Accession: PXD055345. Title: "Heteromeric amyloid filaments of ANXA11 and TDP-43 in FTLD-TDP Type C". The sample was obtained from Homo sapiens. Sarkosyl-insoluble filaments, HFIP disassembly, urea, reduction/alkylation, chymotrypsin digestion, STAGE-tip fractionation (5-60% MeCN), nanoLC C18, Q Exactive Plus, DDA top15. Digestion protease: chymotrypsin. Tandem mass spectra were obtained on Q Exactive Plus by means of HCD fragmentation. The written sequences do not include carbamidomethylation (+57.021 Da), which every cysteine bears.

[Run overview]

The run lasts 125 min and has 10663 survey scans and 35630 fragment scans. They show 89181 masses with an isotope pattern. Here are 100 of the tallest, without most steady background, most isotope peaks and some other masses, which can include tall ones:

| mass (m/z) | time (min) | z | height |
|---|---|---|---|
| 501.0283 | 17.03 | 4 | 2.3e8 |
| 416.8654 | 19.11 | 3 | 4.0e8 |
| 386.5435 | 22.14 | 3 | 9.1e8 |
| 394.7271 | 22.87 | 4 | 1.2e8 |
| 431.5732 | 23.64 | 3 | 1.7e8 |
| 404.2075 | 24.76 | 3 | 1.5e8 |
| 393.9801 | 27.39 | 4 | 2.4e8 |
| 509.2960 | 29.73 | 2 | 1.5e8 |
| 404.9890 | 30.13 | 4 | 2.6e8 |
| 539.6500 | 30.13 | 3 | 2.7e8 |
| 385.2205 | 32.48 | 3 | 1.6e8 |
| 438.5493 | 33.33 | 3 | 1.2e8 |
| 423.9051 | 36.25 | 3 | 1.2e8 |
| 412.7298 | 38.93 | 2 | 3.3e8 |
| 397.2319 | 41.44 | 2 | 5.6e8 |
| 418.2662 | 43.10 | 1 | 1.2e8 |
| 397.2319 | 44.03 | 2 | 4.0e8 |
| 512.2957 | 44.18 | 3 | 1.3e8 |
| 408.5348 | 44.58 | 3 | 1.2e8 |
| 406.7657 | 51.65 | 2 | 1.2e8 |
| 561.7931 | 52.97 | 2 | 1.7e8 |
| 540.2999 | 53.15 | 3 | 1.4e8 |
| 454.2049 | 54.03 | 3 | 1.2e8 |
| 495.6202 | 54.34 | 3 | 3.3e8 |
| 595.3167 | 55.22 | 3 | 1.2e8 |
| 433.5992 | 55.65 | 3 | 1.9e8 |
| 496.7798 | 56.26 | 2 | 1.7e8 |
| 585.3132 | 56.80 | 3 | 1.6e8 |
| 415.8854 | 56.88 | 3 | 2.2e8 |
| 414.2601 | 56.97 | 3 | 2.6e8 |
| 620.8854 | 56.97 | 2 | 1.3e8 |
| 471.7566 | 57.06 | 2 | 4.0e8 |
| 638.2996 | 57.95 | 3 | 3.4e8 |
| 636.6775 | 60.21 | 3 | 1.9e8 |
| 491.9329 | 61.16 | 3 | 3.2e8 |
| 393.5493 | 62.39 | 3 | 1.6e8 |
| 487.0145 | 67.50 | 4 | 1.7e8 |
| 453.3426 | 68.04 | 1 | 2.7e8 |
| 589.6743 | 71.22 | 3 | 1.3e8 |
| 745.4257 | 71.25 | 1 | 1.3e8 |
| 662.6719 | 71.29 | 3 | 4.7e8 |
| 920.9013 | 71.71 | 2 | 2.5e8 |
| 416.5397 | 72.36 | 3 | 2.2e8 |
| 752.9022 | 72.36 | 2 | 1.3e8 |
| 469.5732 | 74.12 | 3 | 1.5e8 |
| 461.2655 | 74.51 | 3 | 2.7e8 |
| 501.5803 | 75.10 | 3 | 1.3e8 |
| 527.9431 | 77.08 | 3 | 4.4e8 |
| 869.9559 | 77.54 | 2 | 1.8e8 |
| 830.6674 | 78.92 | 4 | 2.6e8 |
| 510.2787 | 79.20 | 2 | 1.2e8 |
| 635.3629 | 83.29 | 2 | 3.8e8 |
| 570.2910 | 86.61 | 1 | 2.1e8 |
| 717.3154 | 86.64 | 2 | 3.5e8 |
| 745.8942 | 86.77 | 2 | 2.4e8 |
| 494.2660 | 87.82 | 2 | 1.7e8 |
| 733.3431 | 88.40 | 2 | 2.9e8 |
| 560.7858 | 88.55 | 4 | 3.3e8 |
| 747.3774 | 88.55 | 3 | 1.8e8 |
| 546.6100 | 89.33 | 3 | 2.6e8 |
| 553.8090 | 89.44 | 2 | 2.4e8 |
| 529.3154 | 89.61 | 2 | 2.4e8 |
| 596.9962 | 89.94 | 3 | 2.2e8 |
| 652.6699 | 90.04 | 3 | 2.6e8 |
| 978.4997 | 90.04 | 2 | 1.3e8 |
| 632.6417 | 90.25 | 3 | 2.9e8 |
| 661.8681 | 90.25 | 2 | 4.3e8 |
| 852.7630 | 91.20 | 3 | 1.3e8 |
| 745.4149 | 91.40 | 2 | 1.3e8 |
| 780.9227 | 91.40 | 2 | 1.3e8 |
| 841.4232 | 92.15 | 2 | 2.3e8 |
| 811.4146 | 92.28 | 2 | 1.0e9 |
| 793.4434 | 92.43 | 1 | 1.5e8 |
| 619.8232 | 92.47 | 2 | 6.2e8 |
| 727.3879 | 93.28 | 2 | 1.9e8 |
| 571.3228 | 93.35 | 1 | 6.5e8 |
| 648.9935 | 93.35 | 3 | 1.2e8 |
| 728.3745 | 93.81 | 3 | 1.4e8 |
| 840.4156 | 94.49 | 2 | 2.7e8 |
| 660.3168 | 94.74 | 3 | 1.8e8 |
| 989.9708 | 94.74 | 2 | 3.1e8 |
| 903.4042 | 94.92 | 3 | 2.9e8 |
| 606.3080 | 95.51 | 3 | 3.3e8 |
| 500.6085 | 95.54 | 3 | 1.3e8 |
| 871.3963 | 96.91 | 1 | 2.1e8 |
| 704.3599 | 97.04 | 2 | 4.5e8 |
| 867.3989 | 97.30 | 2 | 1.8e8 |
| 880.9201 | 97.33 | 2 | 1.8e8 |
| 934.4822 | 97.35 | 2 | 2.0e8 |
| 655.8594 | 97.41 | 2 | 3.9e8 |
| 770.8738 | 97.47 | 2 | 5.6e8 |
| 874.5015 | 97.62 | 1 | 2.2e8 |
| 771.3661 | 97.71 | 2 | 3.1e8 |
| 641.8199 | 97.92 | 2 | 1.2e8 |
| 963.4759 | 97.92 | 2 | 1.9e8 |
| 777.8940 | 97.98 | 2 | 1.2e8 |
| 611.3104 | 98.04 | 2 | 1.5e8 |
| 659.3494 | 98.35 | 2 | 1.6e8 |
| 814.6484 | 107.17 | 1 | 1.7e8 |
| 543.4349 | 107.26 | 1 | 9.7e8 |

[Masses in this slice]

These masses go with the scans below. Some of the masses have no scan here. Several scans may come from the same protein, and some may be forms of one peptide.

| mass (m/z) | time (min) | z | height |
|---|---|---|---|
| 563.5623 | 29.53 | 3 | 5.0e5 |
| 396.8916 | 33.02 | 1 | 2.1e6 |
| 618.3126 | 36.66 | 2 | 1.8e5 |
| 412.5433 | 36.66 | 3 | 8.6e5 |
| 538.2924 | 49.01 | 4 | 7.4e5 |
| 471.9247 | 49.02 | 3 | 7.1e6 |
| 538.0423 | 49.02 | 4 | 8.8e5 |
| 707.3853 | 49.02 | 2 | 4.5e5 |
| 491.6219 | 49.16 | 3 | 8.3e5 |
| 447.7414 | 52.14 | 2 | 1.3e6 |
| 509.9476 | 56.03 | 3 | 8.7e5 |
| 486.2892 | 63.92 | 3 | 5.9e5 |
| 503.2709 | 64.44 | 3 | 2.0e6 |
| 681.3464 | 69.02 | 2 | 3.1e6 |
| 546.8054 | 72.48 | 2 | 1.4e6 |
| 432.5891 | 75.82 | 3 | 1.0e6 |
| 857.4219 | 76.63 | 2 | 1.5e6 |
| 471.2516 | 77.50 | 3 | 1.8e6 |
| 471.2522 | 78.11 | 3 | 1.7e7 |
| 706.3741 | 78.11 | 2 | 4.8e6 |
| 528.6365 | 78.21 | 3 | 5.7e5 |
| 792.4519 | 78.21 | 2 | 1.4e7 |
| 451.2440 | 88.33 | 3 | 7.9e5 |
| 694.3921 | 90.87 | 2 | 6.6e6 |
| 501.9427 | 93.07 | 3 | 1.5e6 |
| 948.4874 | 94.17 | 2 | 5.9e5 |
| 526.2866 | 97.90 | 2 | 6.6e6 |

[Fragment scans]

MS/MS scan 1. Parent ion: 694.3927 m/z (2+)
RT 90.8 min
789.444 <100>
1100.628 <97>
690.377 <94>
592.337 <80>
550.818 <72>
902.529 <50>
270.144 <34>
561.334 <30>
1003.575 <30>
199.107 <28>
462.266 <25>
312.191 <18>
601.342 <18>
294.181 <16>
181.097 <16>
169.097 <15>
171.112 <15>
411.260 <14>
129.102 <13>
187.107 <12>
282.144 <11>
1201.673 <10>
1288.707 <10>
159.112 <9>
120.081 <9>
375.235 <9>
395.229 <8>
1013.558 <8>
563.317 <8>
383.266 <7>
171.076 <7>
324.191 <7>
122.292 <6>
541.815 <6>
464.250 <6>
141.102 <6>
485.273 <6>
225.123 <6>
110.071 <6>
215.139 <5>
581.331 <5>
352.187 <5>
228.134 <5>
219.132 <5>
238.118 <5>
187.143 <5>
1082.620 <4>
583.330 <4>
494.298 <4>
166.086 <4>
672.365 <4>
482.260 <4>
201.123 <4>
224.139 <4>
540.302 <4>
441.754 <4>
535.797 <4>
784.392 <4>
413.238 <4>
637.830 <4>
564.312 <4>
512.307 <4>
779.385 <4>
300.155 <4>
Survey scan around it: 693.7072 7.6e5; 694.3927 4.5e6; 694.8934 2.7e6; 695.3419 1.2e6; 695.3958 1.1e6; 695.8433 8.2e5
Assignment: VSTPTLVEVSRSL
Probability: 99%
Protein: Albumin (ALB, P02769, Bos taurus), a common contaminant
Ions assigned: 159.112 is a2; 169.097 is b2-H2O; 171.112 is int TP-CO; 181.097 is int TP-H2O; 187.107 is b2; 187.143 is int TL-CO; 199.107 is int TP; 201.123 is y2-H2O; 215.139 is int TL; 219.132 is y2; 270.144 is b3-H2O; 282.144 is int TPT-H2O; 294.181 is int PTL-H2O; 300.155 is int TPT; 312.191 is int PTL; 375.235 is y3; 395.229 is y7^2+; 411.260 is int PTLV; 413.238 is int TPTL; 462.266 is y4; 540.302 is int PTLVE; 541.815 is y10-H2O^2+; 550.818 is y10^2+; 561.334 is y5; 581.331 is b6-H2O; 592.337 is y11-H2O^2+; 601.342 is y11^2+; 672.365 is y6-H2O; 690.377 is y6; 789.444 is y7; 902.529 is y8; 1003.575 is y9; 1013.558 is b10; 1082.620 is y10-H2O; 1100.628 is y10; 1201.673 is y11; 1288.707 is y12

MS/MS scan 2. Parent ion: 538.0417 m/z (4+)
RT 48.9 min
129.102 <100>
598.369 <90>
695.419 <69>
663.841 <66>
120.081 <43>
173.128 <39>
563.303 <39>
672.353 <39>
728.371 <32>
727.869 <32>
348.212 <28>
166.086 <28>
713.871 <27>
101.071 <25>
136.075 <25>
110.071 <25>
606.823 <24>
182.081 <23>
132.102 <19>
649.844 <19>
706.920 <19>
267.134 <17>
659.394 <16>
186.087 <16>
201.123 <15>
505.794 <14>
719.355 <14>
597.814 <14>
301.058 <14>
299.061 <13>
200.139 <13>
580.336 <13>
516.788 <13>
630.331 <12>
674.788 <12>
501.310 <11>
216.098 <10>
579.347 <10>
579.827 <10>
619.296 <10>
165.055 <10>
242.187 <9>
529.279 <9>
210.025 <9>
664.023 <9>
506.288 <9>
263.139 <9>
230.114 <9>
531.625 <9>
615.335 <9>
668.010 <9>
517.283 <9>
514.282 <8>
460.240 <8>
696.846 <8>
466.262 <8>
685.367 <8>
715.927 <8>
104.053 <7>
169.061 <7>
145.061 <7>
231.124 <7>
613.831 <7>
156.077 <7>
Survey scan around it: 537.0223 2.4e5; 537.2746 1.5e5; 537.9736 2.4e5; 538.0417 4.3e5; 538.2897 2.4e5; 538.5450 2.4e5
Assignment: TVAIRRPTDDSNQPPGRGVL
Probability: 90%
Protein: Disco-interacting protein 2 homolog C (DIP2C, Q9Y2E4)
Ions assigned: 101.071 is Q immonium; 132.102 is y1; 173.128 is a2; 201.123 is b2; 348.212 is y7^2+; 501.310 is y5; 505.794 is b9^2+; 563.303 is b10^2+; 597.814 is b11-H2O^2+; 598.369 is y6; 606.823 is b11^2+; 619.296 is y12-NH3^2+; 663.841 is b12^2+; 695.419 is y7; 719.355 is b13-NH3^2+; 727.869 is b13^2+; 728.371 is b13^2+ isotope

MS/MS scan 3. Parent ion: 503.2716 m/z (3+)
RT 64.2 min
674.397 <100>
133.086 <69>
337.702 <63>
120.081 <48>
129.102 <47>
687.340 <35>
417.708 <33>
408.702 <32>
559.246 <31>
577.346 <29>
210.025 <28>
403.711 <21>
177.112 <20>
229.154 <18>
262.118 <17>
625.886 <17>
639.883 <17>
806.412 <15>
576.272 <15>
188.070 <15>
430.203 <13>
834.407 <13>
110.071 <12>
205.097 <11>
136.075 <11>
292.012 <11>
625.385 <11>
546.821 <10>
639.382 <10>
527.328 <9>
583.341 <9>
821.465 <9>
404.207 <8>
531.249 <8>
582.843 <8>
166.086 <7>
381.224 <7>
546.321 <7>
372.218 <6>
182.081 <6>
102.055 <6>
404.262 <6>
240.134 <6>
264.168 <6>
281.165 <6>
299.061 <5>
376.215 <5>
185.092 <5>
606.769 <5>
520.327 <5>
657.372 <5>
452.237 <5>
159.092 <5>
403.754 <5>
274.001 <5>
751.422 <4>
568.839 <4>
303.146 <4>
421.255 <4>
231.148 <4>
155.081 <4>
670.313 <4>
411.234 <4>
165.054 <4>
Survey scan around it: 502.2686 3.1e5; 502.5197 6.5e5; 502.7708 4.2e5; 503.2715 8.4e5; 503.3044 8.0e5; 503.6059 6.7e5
Assignment: RSGEEKFPGVVRF
Probability: 99%
Protein: Ubiquitin carboxyl-terminal hydrolase CYLD (CYLD, Q9NQC7)
Ions assigned: 102.055 is E immonium; 120.081 is F immonium; 155.081 is int PG; 166.086 is y1; 337.702 is y6^2+; 408.702 is b7-H2O^2+; 411.234 is y7^2+; 417.708 is b7^2+; 421.255 is y3; 430.203 is b4; 520.327 is y4; 531.249 is a5; 559.246 is b5; 577.346 is y5; 657.372 is y6-NH3; 670.313 is b6-NH3; 674.397 is y6; 687.340 is b6; 806.412 is a7; 821.465 is y7; 834.407 is b7

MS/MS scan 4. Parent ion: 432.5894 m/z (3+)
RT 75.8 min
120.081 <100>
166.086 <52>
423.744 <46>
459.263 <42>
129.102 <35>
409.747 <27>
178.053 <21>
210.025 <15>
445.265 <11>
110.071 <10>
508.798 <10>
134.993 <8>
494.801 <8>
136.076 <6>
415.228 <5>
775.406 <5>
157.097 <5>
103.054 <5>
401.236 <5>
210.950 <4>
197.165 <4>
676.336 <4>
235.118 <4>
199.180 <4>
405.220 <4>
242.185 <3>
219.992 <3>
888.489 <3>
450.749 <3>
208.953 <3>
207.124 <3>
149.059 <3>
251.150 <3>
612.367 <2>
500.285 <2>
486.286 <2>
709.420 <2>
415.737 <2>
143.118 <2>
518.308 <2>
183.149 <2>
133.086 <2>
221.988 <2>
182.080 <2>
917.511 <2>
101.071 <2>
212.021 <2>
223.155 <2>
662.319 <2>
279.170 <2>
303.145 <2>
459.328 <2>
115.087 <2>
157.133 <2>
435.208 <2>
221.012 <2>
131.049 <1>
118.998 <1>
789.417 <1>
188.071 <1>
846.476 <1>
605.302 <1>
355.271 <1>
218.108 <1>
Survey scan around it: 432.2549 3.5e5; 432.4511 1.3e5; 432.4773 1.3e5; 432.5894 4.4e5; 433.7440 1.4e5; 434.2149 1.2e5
Assignment: KILEQPHAVLF isolated at M+1
Probability: 99%
Protein: Ubiquitin carboxyl-terminal hydrolase CYLD (CYLD, Q9NQC7)
Ions assigned: 101.071 is Q immonium; 110.071 is H immonium; 120.081 is F immonium; 166.086 is y1; 207.124 is int PH-CO; 235.118 is int PH; 242.185 is b2; 279.170 is y2; 355.271 is b3; 415.228 is b7-NH3^2+; 423.744 is b7^2+; 450.749 is b8-NH3^2+; 459.263 is b8^2+; 500.285 is b9-NH3^2+; 508.798 is b9^2+; 518.308 is int PHAVL; 612.367 is b5; 709.420 is b6; 846.476 is b7; 917.511 is b8

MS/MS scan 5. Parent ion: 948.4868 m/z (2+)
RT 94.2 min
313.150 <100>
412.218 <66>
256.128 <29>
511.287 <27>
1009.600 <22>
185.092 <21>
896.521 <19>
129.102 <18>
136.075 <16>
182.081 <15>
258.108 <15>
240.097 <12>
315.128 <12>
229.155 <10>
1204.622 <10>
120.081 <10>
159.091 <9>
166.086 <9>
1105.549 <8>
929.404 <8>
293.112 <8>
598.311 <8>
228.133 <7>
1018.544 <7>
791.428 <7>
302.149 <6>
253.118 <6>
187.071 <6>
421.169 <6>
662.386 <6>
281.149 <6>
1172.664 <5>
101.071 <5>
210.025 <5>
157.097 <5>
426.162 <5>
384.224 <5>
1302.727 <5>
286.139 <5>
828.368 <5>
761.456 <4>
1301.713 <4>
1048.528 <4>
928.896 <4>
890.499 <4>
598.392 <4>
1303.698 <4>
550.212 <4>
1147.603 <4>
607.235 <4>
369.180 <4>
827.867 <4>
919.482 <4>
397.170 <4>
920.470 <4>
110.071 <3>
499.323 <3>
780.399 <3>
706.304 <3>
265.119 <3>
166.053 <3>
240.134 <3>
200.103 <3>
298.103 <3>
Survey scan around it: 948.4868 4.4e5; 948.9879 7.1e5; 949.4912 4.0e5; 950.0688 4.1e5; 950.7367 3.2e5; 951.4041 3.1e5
Assignment: (ac)-AAAGVVSGKIIYEQEGVY
Probability: 99%
Protein: TBC1 domain family member 15 (TBC1D15, Q8TC07)
Ions assigned: 101.071 is Q immonium; 136.075 is Y immonium; 157.097 is a2; 182.081 is y1; 185.092 is b2; 187.071 is int EG; 200.103 is int AAG; 228.133 is a3; 240.097 is int EQ-H2O; 256.128 is b3; 258.108 is int EQ; 265.119 is int YE-CO; 281.149 is y2; 286.139 is int EGV; 293.112 is int YE; 313.150 is b4; 315.128 is int QEG; 384.224 is a5; 412.218 is b5; 421.169 is int YEQ; 511.287 is b6; 550.212 is int YEQE; 706.304 is y6-H2O; 896.521 is b10; 1009.600 is b11; 1172.664 is b12; 1301.713 is b13; 1302.727 is b13 isotope

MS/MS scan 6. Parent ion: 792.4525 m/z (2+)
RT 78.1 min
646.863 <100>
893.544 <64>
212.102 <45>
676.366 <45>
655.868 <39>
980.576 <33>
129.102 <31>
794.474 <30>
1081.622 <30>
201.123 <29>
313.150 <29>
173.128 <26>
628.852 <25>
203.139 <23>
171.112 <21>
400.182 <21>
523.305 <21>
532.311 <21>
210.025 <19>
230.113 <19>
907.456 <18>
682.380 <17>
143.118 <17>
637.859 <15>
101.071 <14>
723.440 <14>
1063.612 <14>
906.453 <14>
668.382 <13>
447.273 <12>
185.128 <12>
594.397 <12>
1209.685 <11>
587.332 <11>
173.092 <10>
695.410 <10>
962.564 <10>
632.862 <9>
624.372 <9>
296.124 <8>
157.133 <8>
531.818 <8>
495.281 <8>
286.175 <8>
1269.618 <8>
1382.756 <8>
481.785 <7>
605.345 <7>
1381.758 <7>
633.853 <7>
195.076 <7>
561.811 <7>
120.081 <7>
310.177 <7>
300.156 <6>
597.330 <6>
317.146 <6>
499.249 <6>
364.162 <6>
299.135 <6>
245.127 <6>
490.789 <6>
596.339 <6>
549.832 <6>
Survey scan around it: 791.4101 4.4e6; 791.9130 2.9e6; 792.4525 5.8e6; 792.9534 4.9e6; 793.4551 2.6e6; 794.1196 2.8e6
Assignment: AVEGPKLVVSTQTALA
Probability: 99%
Protein: Albumin (ALB, P02769, Bos taurus), a common contaminant
Ions assigned: 101.071 is Q immonium; 143.118 is a2; 171.112 is b2; 173.092 is int TA; 185.128 is y2-H2O; 203.139 is y2; 212.102 is int TQ-H2O; 230.113 is int TQ; 286.175 is int VVS; 299.135 is int STQ-H2O; 300.156 is b3; 317.146 is int STQ; 447.273 is b9^2+; 481.785 is b10-H2O^2+; 490.789 is b10^2+; 532.311 is b11-H2O^2+; 596.339 is b12-H2O^2+; 605.345 is b12^2+; 646.863 is b13-H2O^2+; 655.868 is b13^2+; 682.380 is b14-H2O^2+; 695.410 is b7; 794.474 is b8; 893.544 is b9; 962.564 is b10-H2O; 980.576 is b10; 1063.612 is b11-H2O; 1081.622 is b11; 1209.685 is b12; 1381.758 is b14; 1382.756 is b14 isotope

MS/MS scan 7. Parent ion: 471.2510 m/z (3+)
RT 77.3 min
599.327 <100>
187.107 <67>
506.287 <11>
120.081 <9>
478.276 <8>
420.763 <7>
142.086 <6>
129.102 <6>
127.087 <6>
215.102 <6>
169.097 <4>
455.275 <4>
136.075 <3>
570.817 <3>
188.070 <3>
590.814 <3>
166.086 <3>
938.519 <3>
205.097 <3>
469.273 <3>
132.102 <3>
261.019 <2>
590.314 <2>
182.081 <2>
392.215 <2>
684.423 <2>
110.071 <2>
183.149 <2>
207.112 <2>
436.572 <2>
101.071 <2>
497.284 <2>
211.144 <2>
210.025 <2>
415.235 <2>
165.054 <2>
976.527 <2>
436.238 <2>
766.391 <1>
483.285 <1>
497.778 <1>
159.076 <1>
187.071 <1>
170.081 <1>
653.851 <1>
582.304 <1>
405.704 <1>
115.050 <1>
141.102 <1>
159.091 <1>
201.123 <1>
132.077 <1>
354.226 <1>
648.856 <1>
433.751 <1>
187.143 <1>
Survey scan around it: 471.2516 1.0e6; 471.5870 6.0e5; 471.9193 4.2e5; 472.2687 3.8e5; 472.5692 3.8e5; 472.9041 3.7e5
Assignment: DVGGQDRIRPLW
Probability: 99%
Protein: ADP-ribosylation factor 4 (ARF4, P18085)
Ions assigned: 101.071 is Q immonium; 115.050 is int GG; 159.091 is W immonium; 183.149 is int PL-CO; 187.107 is a2; 205.097 is y1; 211.144 is int PL; 215.102 is b2; 415.235 is y3; 420.763 is y6^2+; 469.273 is y7-H2O^2+; 478.276 is y7^2+; 570.817 is y9^2+; 590.814 is y10-NH3^2+; 599.327 is y10^2+; 648.856 is y11^2+; 684.423 is y5; 938.519 is y7-NH3

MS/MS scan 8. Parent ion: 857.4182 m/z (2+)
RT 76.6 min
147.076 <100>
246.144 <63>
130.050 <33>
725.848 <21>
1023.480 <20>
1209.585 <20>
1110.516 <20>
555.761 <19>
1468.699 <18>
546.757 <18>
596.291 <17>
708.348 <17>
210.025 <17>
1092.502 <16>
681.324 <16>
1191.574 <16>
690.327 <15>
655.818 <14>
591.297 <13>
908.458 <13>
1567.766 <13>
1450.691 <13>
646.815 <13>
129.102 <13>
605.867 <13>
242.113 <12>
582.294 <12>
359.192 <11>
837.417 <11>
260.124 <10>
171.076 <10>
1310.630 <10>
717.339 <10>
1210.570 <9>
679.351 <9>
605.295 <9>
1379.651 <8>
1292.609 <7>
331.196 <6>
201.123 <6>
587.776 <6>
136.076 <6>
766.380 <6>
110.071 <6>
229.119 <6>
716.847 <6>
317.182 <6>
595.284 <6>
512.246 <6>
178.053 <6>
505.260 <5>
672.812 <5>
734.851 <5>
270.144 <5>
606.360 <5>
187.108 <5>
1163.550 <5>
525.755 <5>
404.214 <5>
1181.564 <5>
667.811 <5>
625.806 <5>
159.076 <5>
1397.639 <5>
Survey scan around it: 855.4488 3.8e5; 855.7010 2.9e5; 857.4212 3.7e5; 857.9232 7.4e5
Assignment: none found

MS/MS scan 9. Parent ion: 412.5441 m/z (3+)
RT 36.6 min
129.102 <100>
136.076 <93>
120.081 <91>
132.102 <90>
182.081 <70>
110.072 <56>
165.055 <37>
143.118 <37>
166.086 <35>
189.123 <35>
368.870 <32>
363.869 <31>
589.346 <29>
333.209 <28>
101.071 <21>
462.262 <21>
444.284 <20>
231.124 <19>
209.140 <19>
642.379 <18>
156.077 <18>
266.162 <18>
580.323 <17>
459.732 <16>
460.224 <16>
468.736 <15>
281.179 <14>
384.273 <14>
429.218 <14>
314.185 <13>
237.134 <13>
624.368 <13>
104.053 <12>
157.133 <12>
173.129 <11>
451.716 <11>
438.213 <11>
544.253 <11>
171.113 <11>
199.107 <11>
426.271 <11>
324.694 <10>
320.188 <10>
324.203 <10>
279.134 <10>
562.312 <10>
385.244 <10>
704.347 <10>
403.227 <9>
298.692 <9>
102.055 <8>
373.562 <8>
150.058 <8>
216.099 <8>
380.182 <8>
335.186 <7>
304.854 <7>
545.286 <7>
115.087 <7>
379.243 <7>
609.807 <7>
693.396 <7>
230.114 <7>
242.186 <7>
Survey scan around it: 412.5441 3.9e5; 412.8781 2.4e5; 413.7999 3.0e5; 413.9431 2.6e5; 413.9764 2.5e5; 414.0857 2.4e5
Assignment: KHYFQNTQGL
Probability: 99%
Protein: ADP-ribosylation factor 4 (ARF4, P18085)
Ions assigned: 101.071 is Q immonium; 110.072 is H immonium; 120.081 is F immonium; 132.102 is y1; 136.076 is Y immonium; 171.113 is y2-H2O; 189.123 is y2; 266.162 is b2; 429.218 is b3; 451.716 is b7-NH3^2+; 460.224 is b7^2+; 544.253 is b9-NH3^2+; 704.347 is b5

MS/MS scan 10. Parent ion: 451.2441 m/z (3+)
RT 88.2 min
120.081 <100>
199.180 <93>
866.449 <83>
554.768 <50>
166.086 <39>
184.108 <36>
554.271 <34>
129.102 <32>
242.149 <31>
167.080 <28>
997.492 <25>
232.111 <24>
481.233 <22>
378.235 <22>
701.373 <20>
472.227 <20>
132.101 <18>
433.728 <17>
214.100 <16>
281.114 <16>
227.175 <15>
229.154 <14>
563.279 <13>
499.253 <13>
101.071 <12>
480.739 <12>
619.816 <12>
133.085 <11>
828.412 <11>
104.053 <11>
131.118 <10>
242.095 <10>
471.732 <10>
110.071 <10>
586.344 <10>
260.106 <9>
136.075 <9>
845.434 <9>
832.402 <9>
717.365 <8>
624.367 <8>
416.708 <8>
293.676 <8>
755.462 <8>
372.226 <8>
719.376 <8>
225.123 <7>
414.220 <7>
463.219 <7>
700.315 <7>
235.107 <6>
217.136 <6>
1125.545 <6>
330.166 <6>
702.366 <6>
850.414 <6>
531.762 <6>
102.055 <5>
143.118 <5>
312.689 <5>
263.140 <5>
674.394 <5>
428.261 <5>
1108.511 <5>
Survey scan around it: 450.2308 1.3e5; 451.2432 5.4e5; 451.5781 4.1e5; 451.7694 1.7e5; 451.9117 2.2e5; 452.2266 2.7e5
Assignment: IIQMPRFGKDF
Probability: 99%
Protein: Ubiquitin carboxyl-terminal hydrolase CYLD (CYLD, Q9NQC7)
Ions assigned: 101.071 is Q immonium; 104.053 is M immonium; 120.081 is F immonium; 166.086 is y1; 199.180 is a2; 227.175 is b2; 232.111 is int QM-CO; 242.149 is int IQ; 260.106 is int QM; 281.114 is y2; 433.728 is y7^2+; 499.253 is y8^2+; 554.271 is y9-H2O^2+; 554.768 is y9-NH3^2+; 563.279 is y9^2+; 586.344 is int PRFGK; 619.816 is y10^2+; 701.373 is int PRFGKD; 866.449 is y7; 997.492 is y8; 1108.511 is y9-NH3; 1125.545 is y9

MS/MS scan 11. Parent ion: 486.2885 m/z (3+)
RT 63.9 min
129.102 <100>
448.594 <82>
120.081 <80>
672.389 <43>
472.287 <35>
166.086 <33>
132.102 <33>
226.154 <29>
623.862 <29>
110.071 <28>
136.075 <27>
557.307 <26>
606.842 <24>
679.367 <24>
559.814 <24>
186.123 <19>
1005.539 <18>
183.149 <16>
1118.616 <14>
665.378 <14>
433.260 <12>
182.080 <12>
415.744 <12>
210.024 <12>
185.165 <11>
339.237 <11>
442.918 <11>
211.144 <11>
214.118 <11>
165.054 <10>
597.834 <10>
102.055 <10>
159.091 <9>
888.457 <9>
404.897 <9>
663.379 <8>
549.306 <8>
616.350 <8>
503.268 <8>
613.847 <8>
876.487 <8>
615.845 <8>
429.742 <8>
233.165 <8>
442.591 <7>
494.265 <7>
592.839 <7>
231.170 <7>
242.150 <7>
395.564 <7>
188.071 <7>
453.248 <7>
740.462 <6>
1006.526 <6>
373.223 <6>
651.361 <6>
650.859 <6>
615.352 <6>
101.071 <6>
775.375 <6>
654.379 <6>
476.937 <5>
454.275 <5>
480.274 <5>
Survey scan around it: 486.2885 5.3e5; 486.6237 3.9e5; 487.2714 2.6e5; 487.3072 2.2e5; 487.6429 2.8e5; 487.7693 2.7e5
Assignment: LPKIETMREKVL
Probability: 99%
Protein: Albumin (ALB, P02769, Bos taurus), a common contaminant
Ions assigned: 102.055 is E immonium; 132.102 is y1; 183.149 is a2; 211.144 is b2; 231.170 is y2; 339.237 is b3; 429.742 is y7-H2O^2+; 448.594 is y11^3+; 494.265 is y8-H2O^2+; 503.268 is y8^2+; 559.814 is y9^2+; 613.847 is b10^2+; 615.352 is y10-NH3^2+; 623.862 is y10^2+; 654.379 is b11-H2O^2+; 663.379 is b11^2+; 665.378 is b6-NH3; 672.389 is y11^2+; 876.487 is y7; 1005.539 is y8; 1118.616 is y9

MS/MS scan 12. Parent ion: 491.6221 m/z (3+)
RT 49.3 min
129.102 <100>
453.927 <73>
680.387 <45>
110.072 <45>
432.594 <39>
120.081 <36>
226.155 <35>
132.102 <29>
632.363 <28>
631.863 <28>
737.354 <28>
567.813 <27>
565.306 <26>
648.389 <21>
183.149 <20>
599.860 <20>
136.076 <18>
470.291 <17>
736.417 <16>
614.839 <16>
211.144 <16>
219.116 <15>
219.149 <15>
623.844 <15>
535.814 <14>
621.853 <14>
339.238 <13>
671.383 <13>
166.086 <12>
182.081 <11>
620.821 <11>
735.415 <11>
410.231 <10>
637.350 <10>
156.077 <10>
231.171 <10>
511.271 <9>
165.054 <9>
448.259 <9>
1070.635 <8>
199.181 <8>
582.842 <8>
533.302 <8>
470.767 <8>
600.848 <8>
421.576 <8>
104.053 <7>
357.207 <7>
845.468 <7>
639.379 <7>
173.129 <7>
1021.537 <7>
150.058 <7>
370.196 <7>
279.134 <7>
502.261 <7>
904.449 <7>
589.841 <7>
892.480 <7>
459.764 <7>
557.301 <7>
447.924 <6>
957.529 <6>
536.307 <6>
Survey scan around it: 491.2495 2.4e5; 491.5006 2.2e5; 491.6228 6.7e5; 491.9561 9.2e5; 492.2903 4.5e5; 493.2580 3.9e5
Relative to scan 11, the neutral mass is about 16.00 Da heavier. Shared peaks include that scan's b2, b3, y1 and y2. Moved by the same mass, divided by the ion's charge: scan 11's b10^2+ to 621.853, b11^2+ to 671.383, y7 to 892.480, y8 to 1021.537, y8^2+ to 511.271.
Assignment: LPKIETM(ox)REKVL
Probability: 99%
Protein: Albumin (ALB, P02769, Bos taurus), a common contaminant
Ions assigned: 104.053 is M immonium; 132.102 is y1; 183.149 is a2; 211.144 is b2; 231.171 is y2; 339.238 is b3; 421.576 is y10^3+; 453.927 is y11^3+; 470.291 is y4-H2O; 502.261 is y8-H2O^2+; 511.271 is y8^2+; 535.814 is y9-CH4SO^2+; 567.813 is y9^2+; 599.860 is y10-CH4SO^2+; 621.853 is b10^2+; 631.863 is y10^2+; 632.363 is y10^2+ isotope; 648.389 is y11-CH4SO^2+; 671.383 is b11^2+; 680.387 is y11^2+; 892.480 is y7; 1021.537 is y8

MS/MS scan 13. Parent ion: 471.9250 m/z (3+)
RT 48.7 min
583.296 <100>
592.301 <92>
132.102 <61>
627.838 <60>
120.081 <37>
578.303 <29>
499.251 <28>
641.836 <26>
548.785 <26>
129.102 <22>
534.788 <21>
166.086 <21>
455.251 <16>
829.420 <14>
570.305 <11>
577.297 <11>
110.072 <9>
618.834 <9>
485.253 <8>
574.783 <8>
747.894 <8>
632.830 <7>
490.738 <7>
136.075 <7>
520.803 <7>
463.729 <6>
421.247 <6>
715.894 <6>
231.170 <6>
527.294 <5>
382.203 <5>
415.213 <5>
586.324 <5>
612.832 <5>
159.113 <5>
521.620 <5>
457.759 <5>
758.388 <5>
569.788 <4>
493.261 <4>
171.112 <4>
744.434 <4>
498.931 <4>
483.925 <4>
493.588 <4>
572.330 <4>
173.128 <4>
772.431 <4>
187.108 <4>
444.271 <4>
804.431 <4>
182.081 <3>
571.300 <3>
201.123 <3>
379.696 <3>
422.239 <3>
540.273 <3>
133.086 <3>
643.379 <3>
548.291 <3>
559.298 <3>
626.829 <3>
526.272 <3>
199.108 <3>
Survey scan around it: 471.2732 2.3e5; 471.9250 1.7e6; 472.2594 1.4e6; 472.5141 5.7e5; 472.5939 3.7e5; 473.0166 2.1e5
Assignment: SRRHPEYAVSVL
Probability: 95%
Protein: Albumin (ALB, P02769, Bos taurus), a common contaminant
Ions assigned: 110.072 is H immonium; 132.102 is y1; 136.075 is Y immonium; 159.113 is int VS-CO; 171.112 is int AV; 187.108 is int VS; 231.170 is y2; 382.203 is b6^2+; 463.729 is b7^2+; 490.738 is b8-NH3^2+; 499.251 is b8^2+; 540.273 is b9-NH3^2+; 548.785 is b9^2+; 583.296 is b10-H2O^2+; 592.301 is b10^2+; 632.830 is b11-H2O^2+; 641.836 is b11^2+

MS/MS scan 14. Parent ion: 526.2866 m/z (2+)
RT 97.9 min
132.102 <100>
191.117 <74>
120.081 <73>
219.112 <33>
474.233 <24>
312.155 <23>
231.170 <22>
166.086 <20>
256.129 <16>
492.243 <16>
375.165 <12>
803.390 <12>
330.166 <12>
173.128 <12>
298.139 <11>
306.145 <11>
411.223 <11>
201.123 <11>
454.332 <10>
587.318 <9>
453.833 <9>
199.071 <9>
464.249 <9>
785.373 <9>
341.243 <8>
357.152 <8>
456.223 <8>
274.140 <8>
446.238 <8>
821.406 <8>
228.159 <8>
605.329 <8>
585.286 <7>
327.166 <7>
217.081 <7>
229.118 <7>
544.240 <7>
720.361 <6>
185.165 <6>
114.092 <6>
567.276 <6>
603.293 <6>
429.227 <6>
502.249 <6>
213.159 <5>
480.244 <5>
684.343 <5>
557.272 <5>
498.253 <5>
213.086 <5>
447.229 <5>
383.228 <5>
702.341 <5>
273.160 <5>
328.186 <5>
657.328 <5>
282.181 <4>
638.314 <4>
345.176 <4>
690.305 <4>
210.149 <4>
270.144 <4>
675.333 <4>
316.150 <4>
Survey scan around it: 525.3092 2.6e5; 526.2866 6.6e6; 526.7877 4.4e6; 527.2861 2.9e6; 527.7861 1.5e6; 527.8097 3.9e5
Assignment: AFSSVLDTVL
Probability: 99%
Protein: Ubiquitin carboxyl-terminal hydrolase CYLD (CYLD, Q9NQC7)
Ions assigned: 114.092 is y1-H2O; 120.081 is F immonium; 132.102 is y1; 173.128 is int TV-CO; 191.117 is a2; 199.071 is int DT-H2O; 201.123 is int TV; 213.159 is y2-H2O; 217.081 is int DT; 219.112 is b2; 229.118 is int LD; 231.170 is y2; 256.129 is int SSV-H2O; 274.140 is int SSV; 298.139 is int DTV-H2O; 306.145 is b3; 312.155 is int LDT-H2O; 316.150 is int DTV; 328.186 is int VLD; 330.166 is int LDT; 375.165 is b4-H2O; 464.249 is a5; 474.233 is b5-H2O; 492.243 is b5; 587.318 is b6-H2O; 605.329 is b6; 702.341 is b7-H2O; 720.361 is b7; 803.390 is b8-H2O; 821.406 is b8

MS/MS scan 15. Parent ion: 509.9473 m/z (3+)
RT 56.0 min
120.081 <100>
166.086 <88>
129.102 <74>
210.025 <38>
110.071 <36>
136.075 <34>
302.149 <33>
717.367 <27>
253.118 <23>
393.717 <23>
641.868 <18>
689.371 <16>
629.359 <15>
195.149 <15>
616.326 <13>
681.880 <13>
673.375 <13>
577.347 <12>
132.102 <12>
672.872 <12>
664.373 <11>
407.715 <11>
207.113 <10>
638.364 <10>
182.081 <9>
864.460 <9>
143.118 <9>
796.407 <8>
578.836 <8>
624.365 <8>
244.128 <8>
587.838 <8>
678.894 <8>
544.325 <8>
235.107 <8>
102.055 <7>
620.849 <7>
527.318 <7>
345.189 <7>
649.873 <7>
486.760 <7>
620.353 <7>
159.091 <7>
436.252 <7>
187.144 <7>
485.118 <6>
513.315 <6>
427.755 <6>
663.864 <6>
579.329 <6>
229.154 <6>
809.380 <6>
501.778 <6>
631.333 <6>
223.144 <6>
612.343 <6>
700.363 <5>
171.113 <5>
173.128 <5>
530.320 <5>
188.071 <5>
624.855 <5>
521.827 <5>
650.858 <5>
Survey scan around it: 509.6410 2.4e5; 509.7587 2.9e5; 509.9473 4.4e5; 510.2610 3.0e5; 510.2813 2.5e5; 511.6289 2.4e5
Assignment: KDLGLHPRAVSTSF
Probability: 99%
Protein: Disco-interacting protein 2 homolog C (DIP2C, Q9Y2E4)
Ions assigned: 110.071 is H immonium; 120.081 is F immonium; 143.118 is int LG-CO; 166.086 is y1; 171.113 is int LG; 235.107 is y2-H2O; 244.128 is b2; 253.118 is y2; 527.318 is b5; 544.325 is b10^2+; 578.836 is b11-H2O^2+; 579.329 is b11-NH3^2+; 587.838 is b11^2+; 612.343 is int PRAVST; 629.359 is b12-H2O^2+; 638.364 is b12^2+; 664.373 is b6; 672.872 is b13-H2O^2+; 673.375 is b13-NH3^2+; 681.880 is b13^2+; 700.363 is y13^2+; 864.460 is y8

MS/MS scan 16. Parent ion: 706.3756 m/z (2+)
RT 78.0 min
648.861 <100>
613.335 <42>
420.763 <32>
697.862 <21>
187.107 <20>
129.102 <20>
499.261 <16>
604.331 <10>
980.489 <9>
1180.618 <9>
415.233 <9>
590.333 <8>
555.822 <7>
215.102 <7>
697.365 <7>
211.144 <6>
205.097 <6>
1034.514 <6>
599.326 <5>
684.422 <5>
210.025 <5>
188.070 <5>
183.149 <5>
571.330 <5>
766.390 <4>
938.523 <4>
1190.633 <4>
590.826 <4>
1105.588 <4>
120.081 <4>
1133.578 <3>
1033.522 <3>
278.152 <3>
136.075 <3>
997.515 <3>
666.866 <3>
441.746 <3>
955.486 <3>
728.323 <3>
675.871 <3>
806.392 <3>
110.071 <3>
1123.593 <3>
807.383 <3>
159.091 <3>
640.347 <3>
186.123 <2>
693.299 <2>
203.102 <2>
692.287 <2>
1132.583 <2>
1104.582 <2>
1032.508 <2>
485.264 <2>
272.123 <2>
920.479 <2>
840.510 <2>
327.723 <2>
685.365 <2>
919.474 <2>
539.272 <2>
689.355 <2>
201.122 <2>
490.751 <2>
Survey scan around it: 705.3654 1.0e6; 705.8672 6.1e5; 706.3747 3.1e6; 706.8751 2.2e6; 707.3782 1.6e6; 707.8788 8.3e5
The same neutral mass as scan 7, at another charge. Shared peaks include that scan's b2, y1, y3, y5, y6^2+, y10^2+ and y11^2+.
Assignment: DVGGQDRIRPLW
Probability: 99%
Protein: ADP-ribosylation factor 4 (ARF4, P18085)
Ions assigned: 159.091 is W immonium; 183.149 is int PL-CO; 187.107 is a2; 205.097 is y1; 211.144 is int PL; 215.102 is b2; 272.123 is b3; 415.233 is y3; 420.763 is y6^2+; 490.751 is b9-NH3^2+; 499.261 is b9^2+; 539.272 is b10-NH3^2+; 571.330 is y4; 599.326 is y10^2+; 604.331 is b11^2+; 640.347 is y11-NH3^2+; 648.861 is y11^2+; 684.422 is y5; 697.365 is precursor-H2O^2+; 697.862 is precursor-NH3^2+; 728.323 is b7; 840.510 is y6; 938.523 is y7-NH3; 980.489 is b9-NH3; 997.515 is b9; 1123.593 is y9-NH3; 1180.618 is y10-NH3; 1190.633 is b11-NH3

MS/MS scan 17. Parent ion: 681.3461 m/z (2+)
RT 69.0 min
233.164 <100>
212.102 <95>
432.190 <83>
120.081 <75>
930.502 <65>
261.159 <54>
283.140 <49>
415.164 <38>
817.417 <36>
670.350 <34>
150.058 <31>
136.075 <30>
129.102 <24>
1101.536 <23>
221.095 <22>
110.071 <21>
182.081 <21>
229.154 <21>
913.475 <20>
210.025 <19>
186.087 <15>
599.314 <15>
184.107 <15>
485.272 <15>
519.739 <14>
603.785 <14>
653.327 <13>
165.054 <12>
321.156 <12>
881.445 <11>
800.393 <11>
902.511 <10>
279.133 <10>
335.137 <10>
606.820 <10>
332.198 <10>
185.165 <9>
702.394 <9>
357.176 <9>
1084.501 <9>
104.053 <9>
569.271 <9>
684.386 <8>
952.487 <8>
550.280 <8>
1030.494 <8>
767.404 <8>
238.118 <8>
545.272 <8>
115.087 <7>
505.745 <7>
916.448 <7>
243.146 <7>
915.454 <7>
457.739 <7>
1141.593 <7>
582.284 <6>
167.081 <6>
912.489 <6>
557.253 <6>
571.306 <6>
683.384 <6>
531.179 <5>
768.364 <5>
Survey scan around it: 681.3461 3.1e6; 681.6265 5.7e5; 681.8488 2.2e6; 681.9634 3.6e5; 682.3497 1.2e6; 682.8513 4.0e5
Assignment: LFANKQDLPNAM
Probability: 99%
Protein: ADP-ribosylation factor 4 (ARF4, P18085)
Ions assigned: 104.053 is M immonium; 120.081 is F immonium; 150.058 is y1; 184.107 is int PN-CO; 186.087 is int AN; 212.102 is int PN; 221.095 is y2; 233.164 is a2; 243.146 is b2-H2O; 261.159 is b2; 283.140 is int PNA; 332.198 is b3; 335.137 is y3; 357.176 is int QDL; 415.164 is y4-NH3; 432.190 is y4; 485.272 is int KQDL; 545.272 is y5; 571.306 is b10^2+; 606.820 is b11^2+; 684.386 is b6-H2O; 702.394 is b6; 800.393 is b7-NH3; 817.417 is b7; 902.511 is a8; 912.489 is b8-H2O; 913.475 is b8-NH3; 916.448 is y8; 930.502 is b8; 1030.494 is y9; 1084.501 is y10-NH3; 1101.536 is y10; 1141.593 is b10

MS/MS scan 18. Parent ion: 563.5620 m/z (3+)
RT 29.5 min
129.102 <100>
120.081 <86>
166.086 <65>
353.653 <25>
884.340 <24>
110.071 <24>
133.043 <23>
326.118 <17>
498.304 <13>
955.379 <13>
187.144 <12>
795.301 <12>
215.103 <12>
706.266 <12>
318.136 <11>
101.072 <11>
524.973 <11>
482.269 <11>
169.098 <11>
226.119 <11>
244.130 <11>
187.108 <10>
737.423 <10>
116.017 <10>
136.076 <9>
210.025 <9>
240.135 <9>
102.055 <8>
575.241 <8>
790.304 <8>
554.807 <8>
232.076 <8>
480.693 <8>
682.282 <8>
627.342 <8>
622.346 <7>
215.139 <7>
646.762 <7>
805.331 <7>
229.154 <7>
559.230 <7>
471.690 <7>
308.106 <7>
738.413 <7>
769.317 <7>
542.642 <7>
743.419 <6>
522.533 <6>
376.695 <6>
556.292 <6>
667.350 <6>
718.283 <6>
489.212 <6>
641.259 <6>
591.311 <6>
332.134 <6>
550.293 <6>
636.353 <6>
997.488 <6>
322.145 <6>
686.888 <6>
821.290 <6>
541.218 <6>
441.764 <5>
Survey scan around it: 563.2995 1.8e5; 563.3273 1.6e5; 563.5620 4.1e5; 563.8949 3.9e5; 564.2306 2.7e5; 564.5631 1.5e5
Assignment: VDKCCAADDKEACF
Probability: 99%
Protein: Albumin (ALB, P02769, Bos taurus), a common contaminant
Ions assigned: 102.055 is E immonium; 120.081 is F immonium; 133.043 is C(cam) immonium; 166.086 is y1; 187.108 is a2; 215.103 is b2; 308.106 is y2-H2O; 326.118 is y2; 332.134 is b5^2+; 489.212 is int KEAC; 646.762 is b11^2+; 682.282 is b12^2+; 769.317 is y6; 795.301 is y13^2+; 805.331 is b7; 884.340 is y7; 955.379 is y8

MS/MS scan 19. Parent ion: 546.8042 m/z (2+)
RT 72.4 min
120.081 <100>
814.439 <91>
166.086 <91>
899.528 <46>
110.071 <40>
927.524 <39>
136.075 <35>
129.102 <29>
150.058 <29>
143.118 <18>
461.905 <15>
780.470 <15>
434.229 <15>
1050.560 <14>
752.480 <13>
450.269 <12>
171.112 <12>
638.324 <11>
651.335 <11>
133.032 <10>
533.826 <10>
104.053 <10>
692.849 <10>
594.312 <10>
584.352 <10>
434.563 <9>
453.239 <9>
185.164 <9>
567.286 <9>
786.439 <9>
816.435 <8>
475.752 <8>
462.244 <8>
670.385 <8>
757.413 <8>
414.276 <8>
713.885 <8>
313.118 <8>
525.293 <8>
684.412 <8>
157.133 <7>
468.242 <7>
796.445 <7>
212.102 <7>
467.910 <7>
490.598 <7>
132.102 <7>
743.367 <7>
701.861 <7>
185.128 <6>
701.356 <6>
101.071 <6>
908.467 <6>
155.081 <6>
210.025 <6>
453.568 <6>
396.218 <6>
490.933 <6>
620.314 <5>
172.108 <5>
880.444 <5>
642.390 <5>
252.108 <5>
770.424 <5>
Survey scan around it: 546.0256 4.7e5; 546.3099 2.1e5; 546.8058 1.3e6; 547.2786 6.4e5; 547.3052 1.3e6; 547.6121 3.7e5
Assignment: LAERTVSGIF
Probability: 80%
Protein: Ubiquitin carboxyl-terminal hydrolase CYLD (CYLD, Q9NQC7), if the peptide is right
Ions assigned: 120.081 is F immonium; 157.133 is a2; 166.086 is y1; 185.128 is b2; 453.239 is b4-NH3; 642.390 is a6; 670.385 is b6; 757.413 is b7; 786.439 is a8; 814.439 is b8; 899.528 is a9; 908.467 is y8; 927.524 is b9

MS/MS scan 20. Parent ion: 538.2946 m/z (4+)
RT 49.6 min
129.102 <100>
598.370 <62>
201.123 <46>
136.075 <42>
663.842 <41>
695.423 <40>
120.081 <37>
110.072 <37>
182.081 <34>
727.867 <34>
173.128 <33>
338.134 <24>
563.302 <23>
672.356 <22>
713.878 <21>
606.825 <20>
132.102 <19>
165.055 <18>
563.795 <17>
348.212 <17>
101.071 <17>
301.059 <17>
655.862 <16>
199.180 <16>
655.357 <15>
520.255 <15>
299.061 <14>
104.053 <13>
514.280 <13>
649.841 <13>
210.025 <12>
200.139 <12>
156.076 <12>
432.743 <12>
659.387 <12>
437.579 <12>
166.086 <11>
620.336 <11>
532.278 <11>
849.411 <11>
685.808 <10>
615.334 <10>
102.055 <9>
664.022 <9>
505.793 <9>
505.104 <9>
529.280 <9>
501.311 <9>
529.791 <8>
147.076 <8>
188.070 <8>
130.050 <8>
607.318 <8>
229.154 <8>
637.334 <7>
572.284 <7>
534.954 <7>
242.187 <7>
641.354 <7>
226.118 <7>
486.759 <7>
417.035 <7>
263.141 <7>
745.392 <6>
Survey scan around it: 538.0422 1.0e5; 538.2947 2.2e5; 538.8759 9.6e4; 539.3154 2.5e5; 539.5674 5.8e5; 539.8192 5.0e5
Assignment: TVAIRRPTDDSNQPPGRGVL isolated at M+1
Probability: 90%
Protein: Disco-interacting protein 2 homolog C (DIP2C, Q9Y2E4)
Ions assigned: 101.071 is Q immonium; 132.102 is y1; 173.128 is a2; 201.123 is b2; 348.212 is y7^2+; 501.311 is y5; 505.793 is b9^2+; 563.302 is b10^2+; 598.370 is y6; 606.825 is b11^2+; 663.842 is b12^2+; 695.423 is y7; 727.867 is b13^2+

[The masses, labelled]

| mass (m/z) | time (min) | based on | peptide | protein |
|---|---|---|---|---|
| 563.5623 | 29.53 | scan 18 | VDKCCAADDKEACF | ALB of Bos taurus, a contaminant |
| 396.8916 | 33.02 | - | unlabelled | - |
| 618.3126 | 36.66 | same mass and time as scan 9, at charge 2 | KHYFQNTQGL | ARF4 |
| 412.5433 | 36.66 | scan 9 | KHYFQNTQGL | ARF4 |
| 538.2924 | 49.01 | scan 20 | TVAIRRPTDDSNQPPGRGVL isolated at M+1 | DIP2C |
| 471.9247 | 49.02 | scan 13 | SRRHPEYAVSVL | ALB of Bos taurus, a contaminant |
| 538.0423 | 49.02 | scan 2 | TVAIRRPTDDSNQPPGRGVL | DIP2C |
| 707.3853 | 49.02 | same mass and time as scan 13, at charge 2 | SRRHPEYAVSVL | ALB of Bos taurus, a contaminant |
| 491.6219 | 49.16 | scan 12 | LPKIETM(ox)REKVL | ALB of Bos taurus, a contaminant |
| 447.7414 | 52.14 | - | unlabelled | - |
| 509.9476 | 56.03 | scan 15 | KDLGLHPRAVSTSF | DIP2C |
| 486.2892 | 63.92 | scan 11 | LPKIETMREKVL | ALB of Bos taurus, a contaminant |
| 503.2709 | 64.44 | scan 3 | RSGEEKFPGVVRF | CYLD |
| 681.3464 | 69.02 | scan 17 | LFANKQDLPNAM | ARF4 |
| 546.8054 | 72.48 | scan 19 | LAERTVSGIF (uncertain) | CYLD, if the peptide is right |
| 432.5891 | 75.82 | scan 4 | KILEQPHAVLF isolated at M+1 | CYLD |
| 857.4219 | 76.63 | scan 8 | unlabelled | - |
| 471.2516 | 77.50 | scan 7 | DVGGQDRIRPLW | ARF4 |
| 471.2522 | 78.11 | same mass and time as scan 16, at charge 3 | DVGGQDRIRPLW | ARF4 |
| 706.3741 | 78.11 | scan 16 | DVGGQDRIRPLW | ARF4 |
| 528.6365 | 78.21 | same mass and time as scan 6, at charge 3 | AVEGPKLVVSTQTALA | ALB of Bos taurus, a contaminant |
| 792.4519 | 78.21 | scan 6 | AVEGPKLVVSTQTALA | ALB of Bos taurus, a contaminant |
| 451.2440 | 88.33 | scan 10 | IIQMPRFGKDF | CYLD |
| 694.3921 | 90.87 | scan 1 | VSTPTLVEVSRSL | ALB of Bos taurus, a contaminant |
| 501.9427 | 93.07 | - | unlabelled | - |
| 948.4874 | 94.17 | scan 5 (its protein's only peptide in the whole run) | (ac)-AAAGVVSGKIIYEQEGVY | TBC1D15 (rests on one peptide) |
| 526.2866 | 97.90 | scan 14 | AFSSVLDTVL | CYLD |

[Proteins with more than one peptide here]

- Scans 1, 6, 11, 12, 13 and 18: 5 peptides of Albumin (ALB, P02769, Bos taurus), a common contaminant. These scans cover residues 202-213, 358-369, 441-453 and 578-607 of its 607 residues.
- Scans 2, 15 and 20: 2 peptides of Disco-interacting protein 2 homolog C (DIP2C, Q9Y2E4). These scans cover residues 659-678 and 1284-1297 of its 1556 residues.
- Scans 3, 4, 10 and 14: 4 peptides of Ubiquitin carboxyl-terminal hydrolase CYLD (CYLD, Q9NQC7). These scans cover residues 73-83, 136-148, 612-621 and 753-763 of its 956 residues. Scan 19 may belong here too.
- Scans 7, 9, 16 and 17: 3 peptides of ADP-ribosylation factor 4 (ARF4, P18085). These scans cover residues 67-88 and 123-134 of its 180 residues.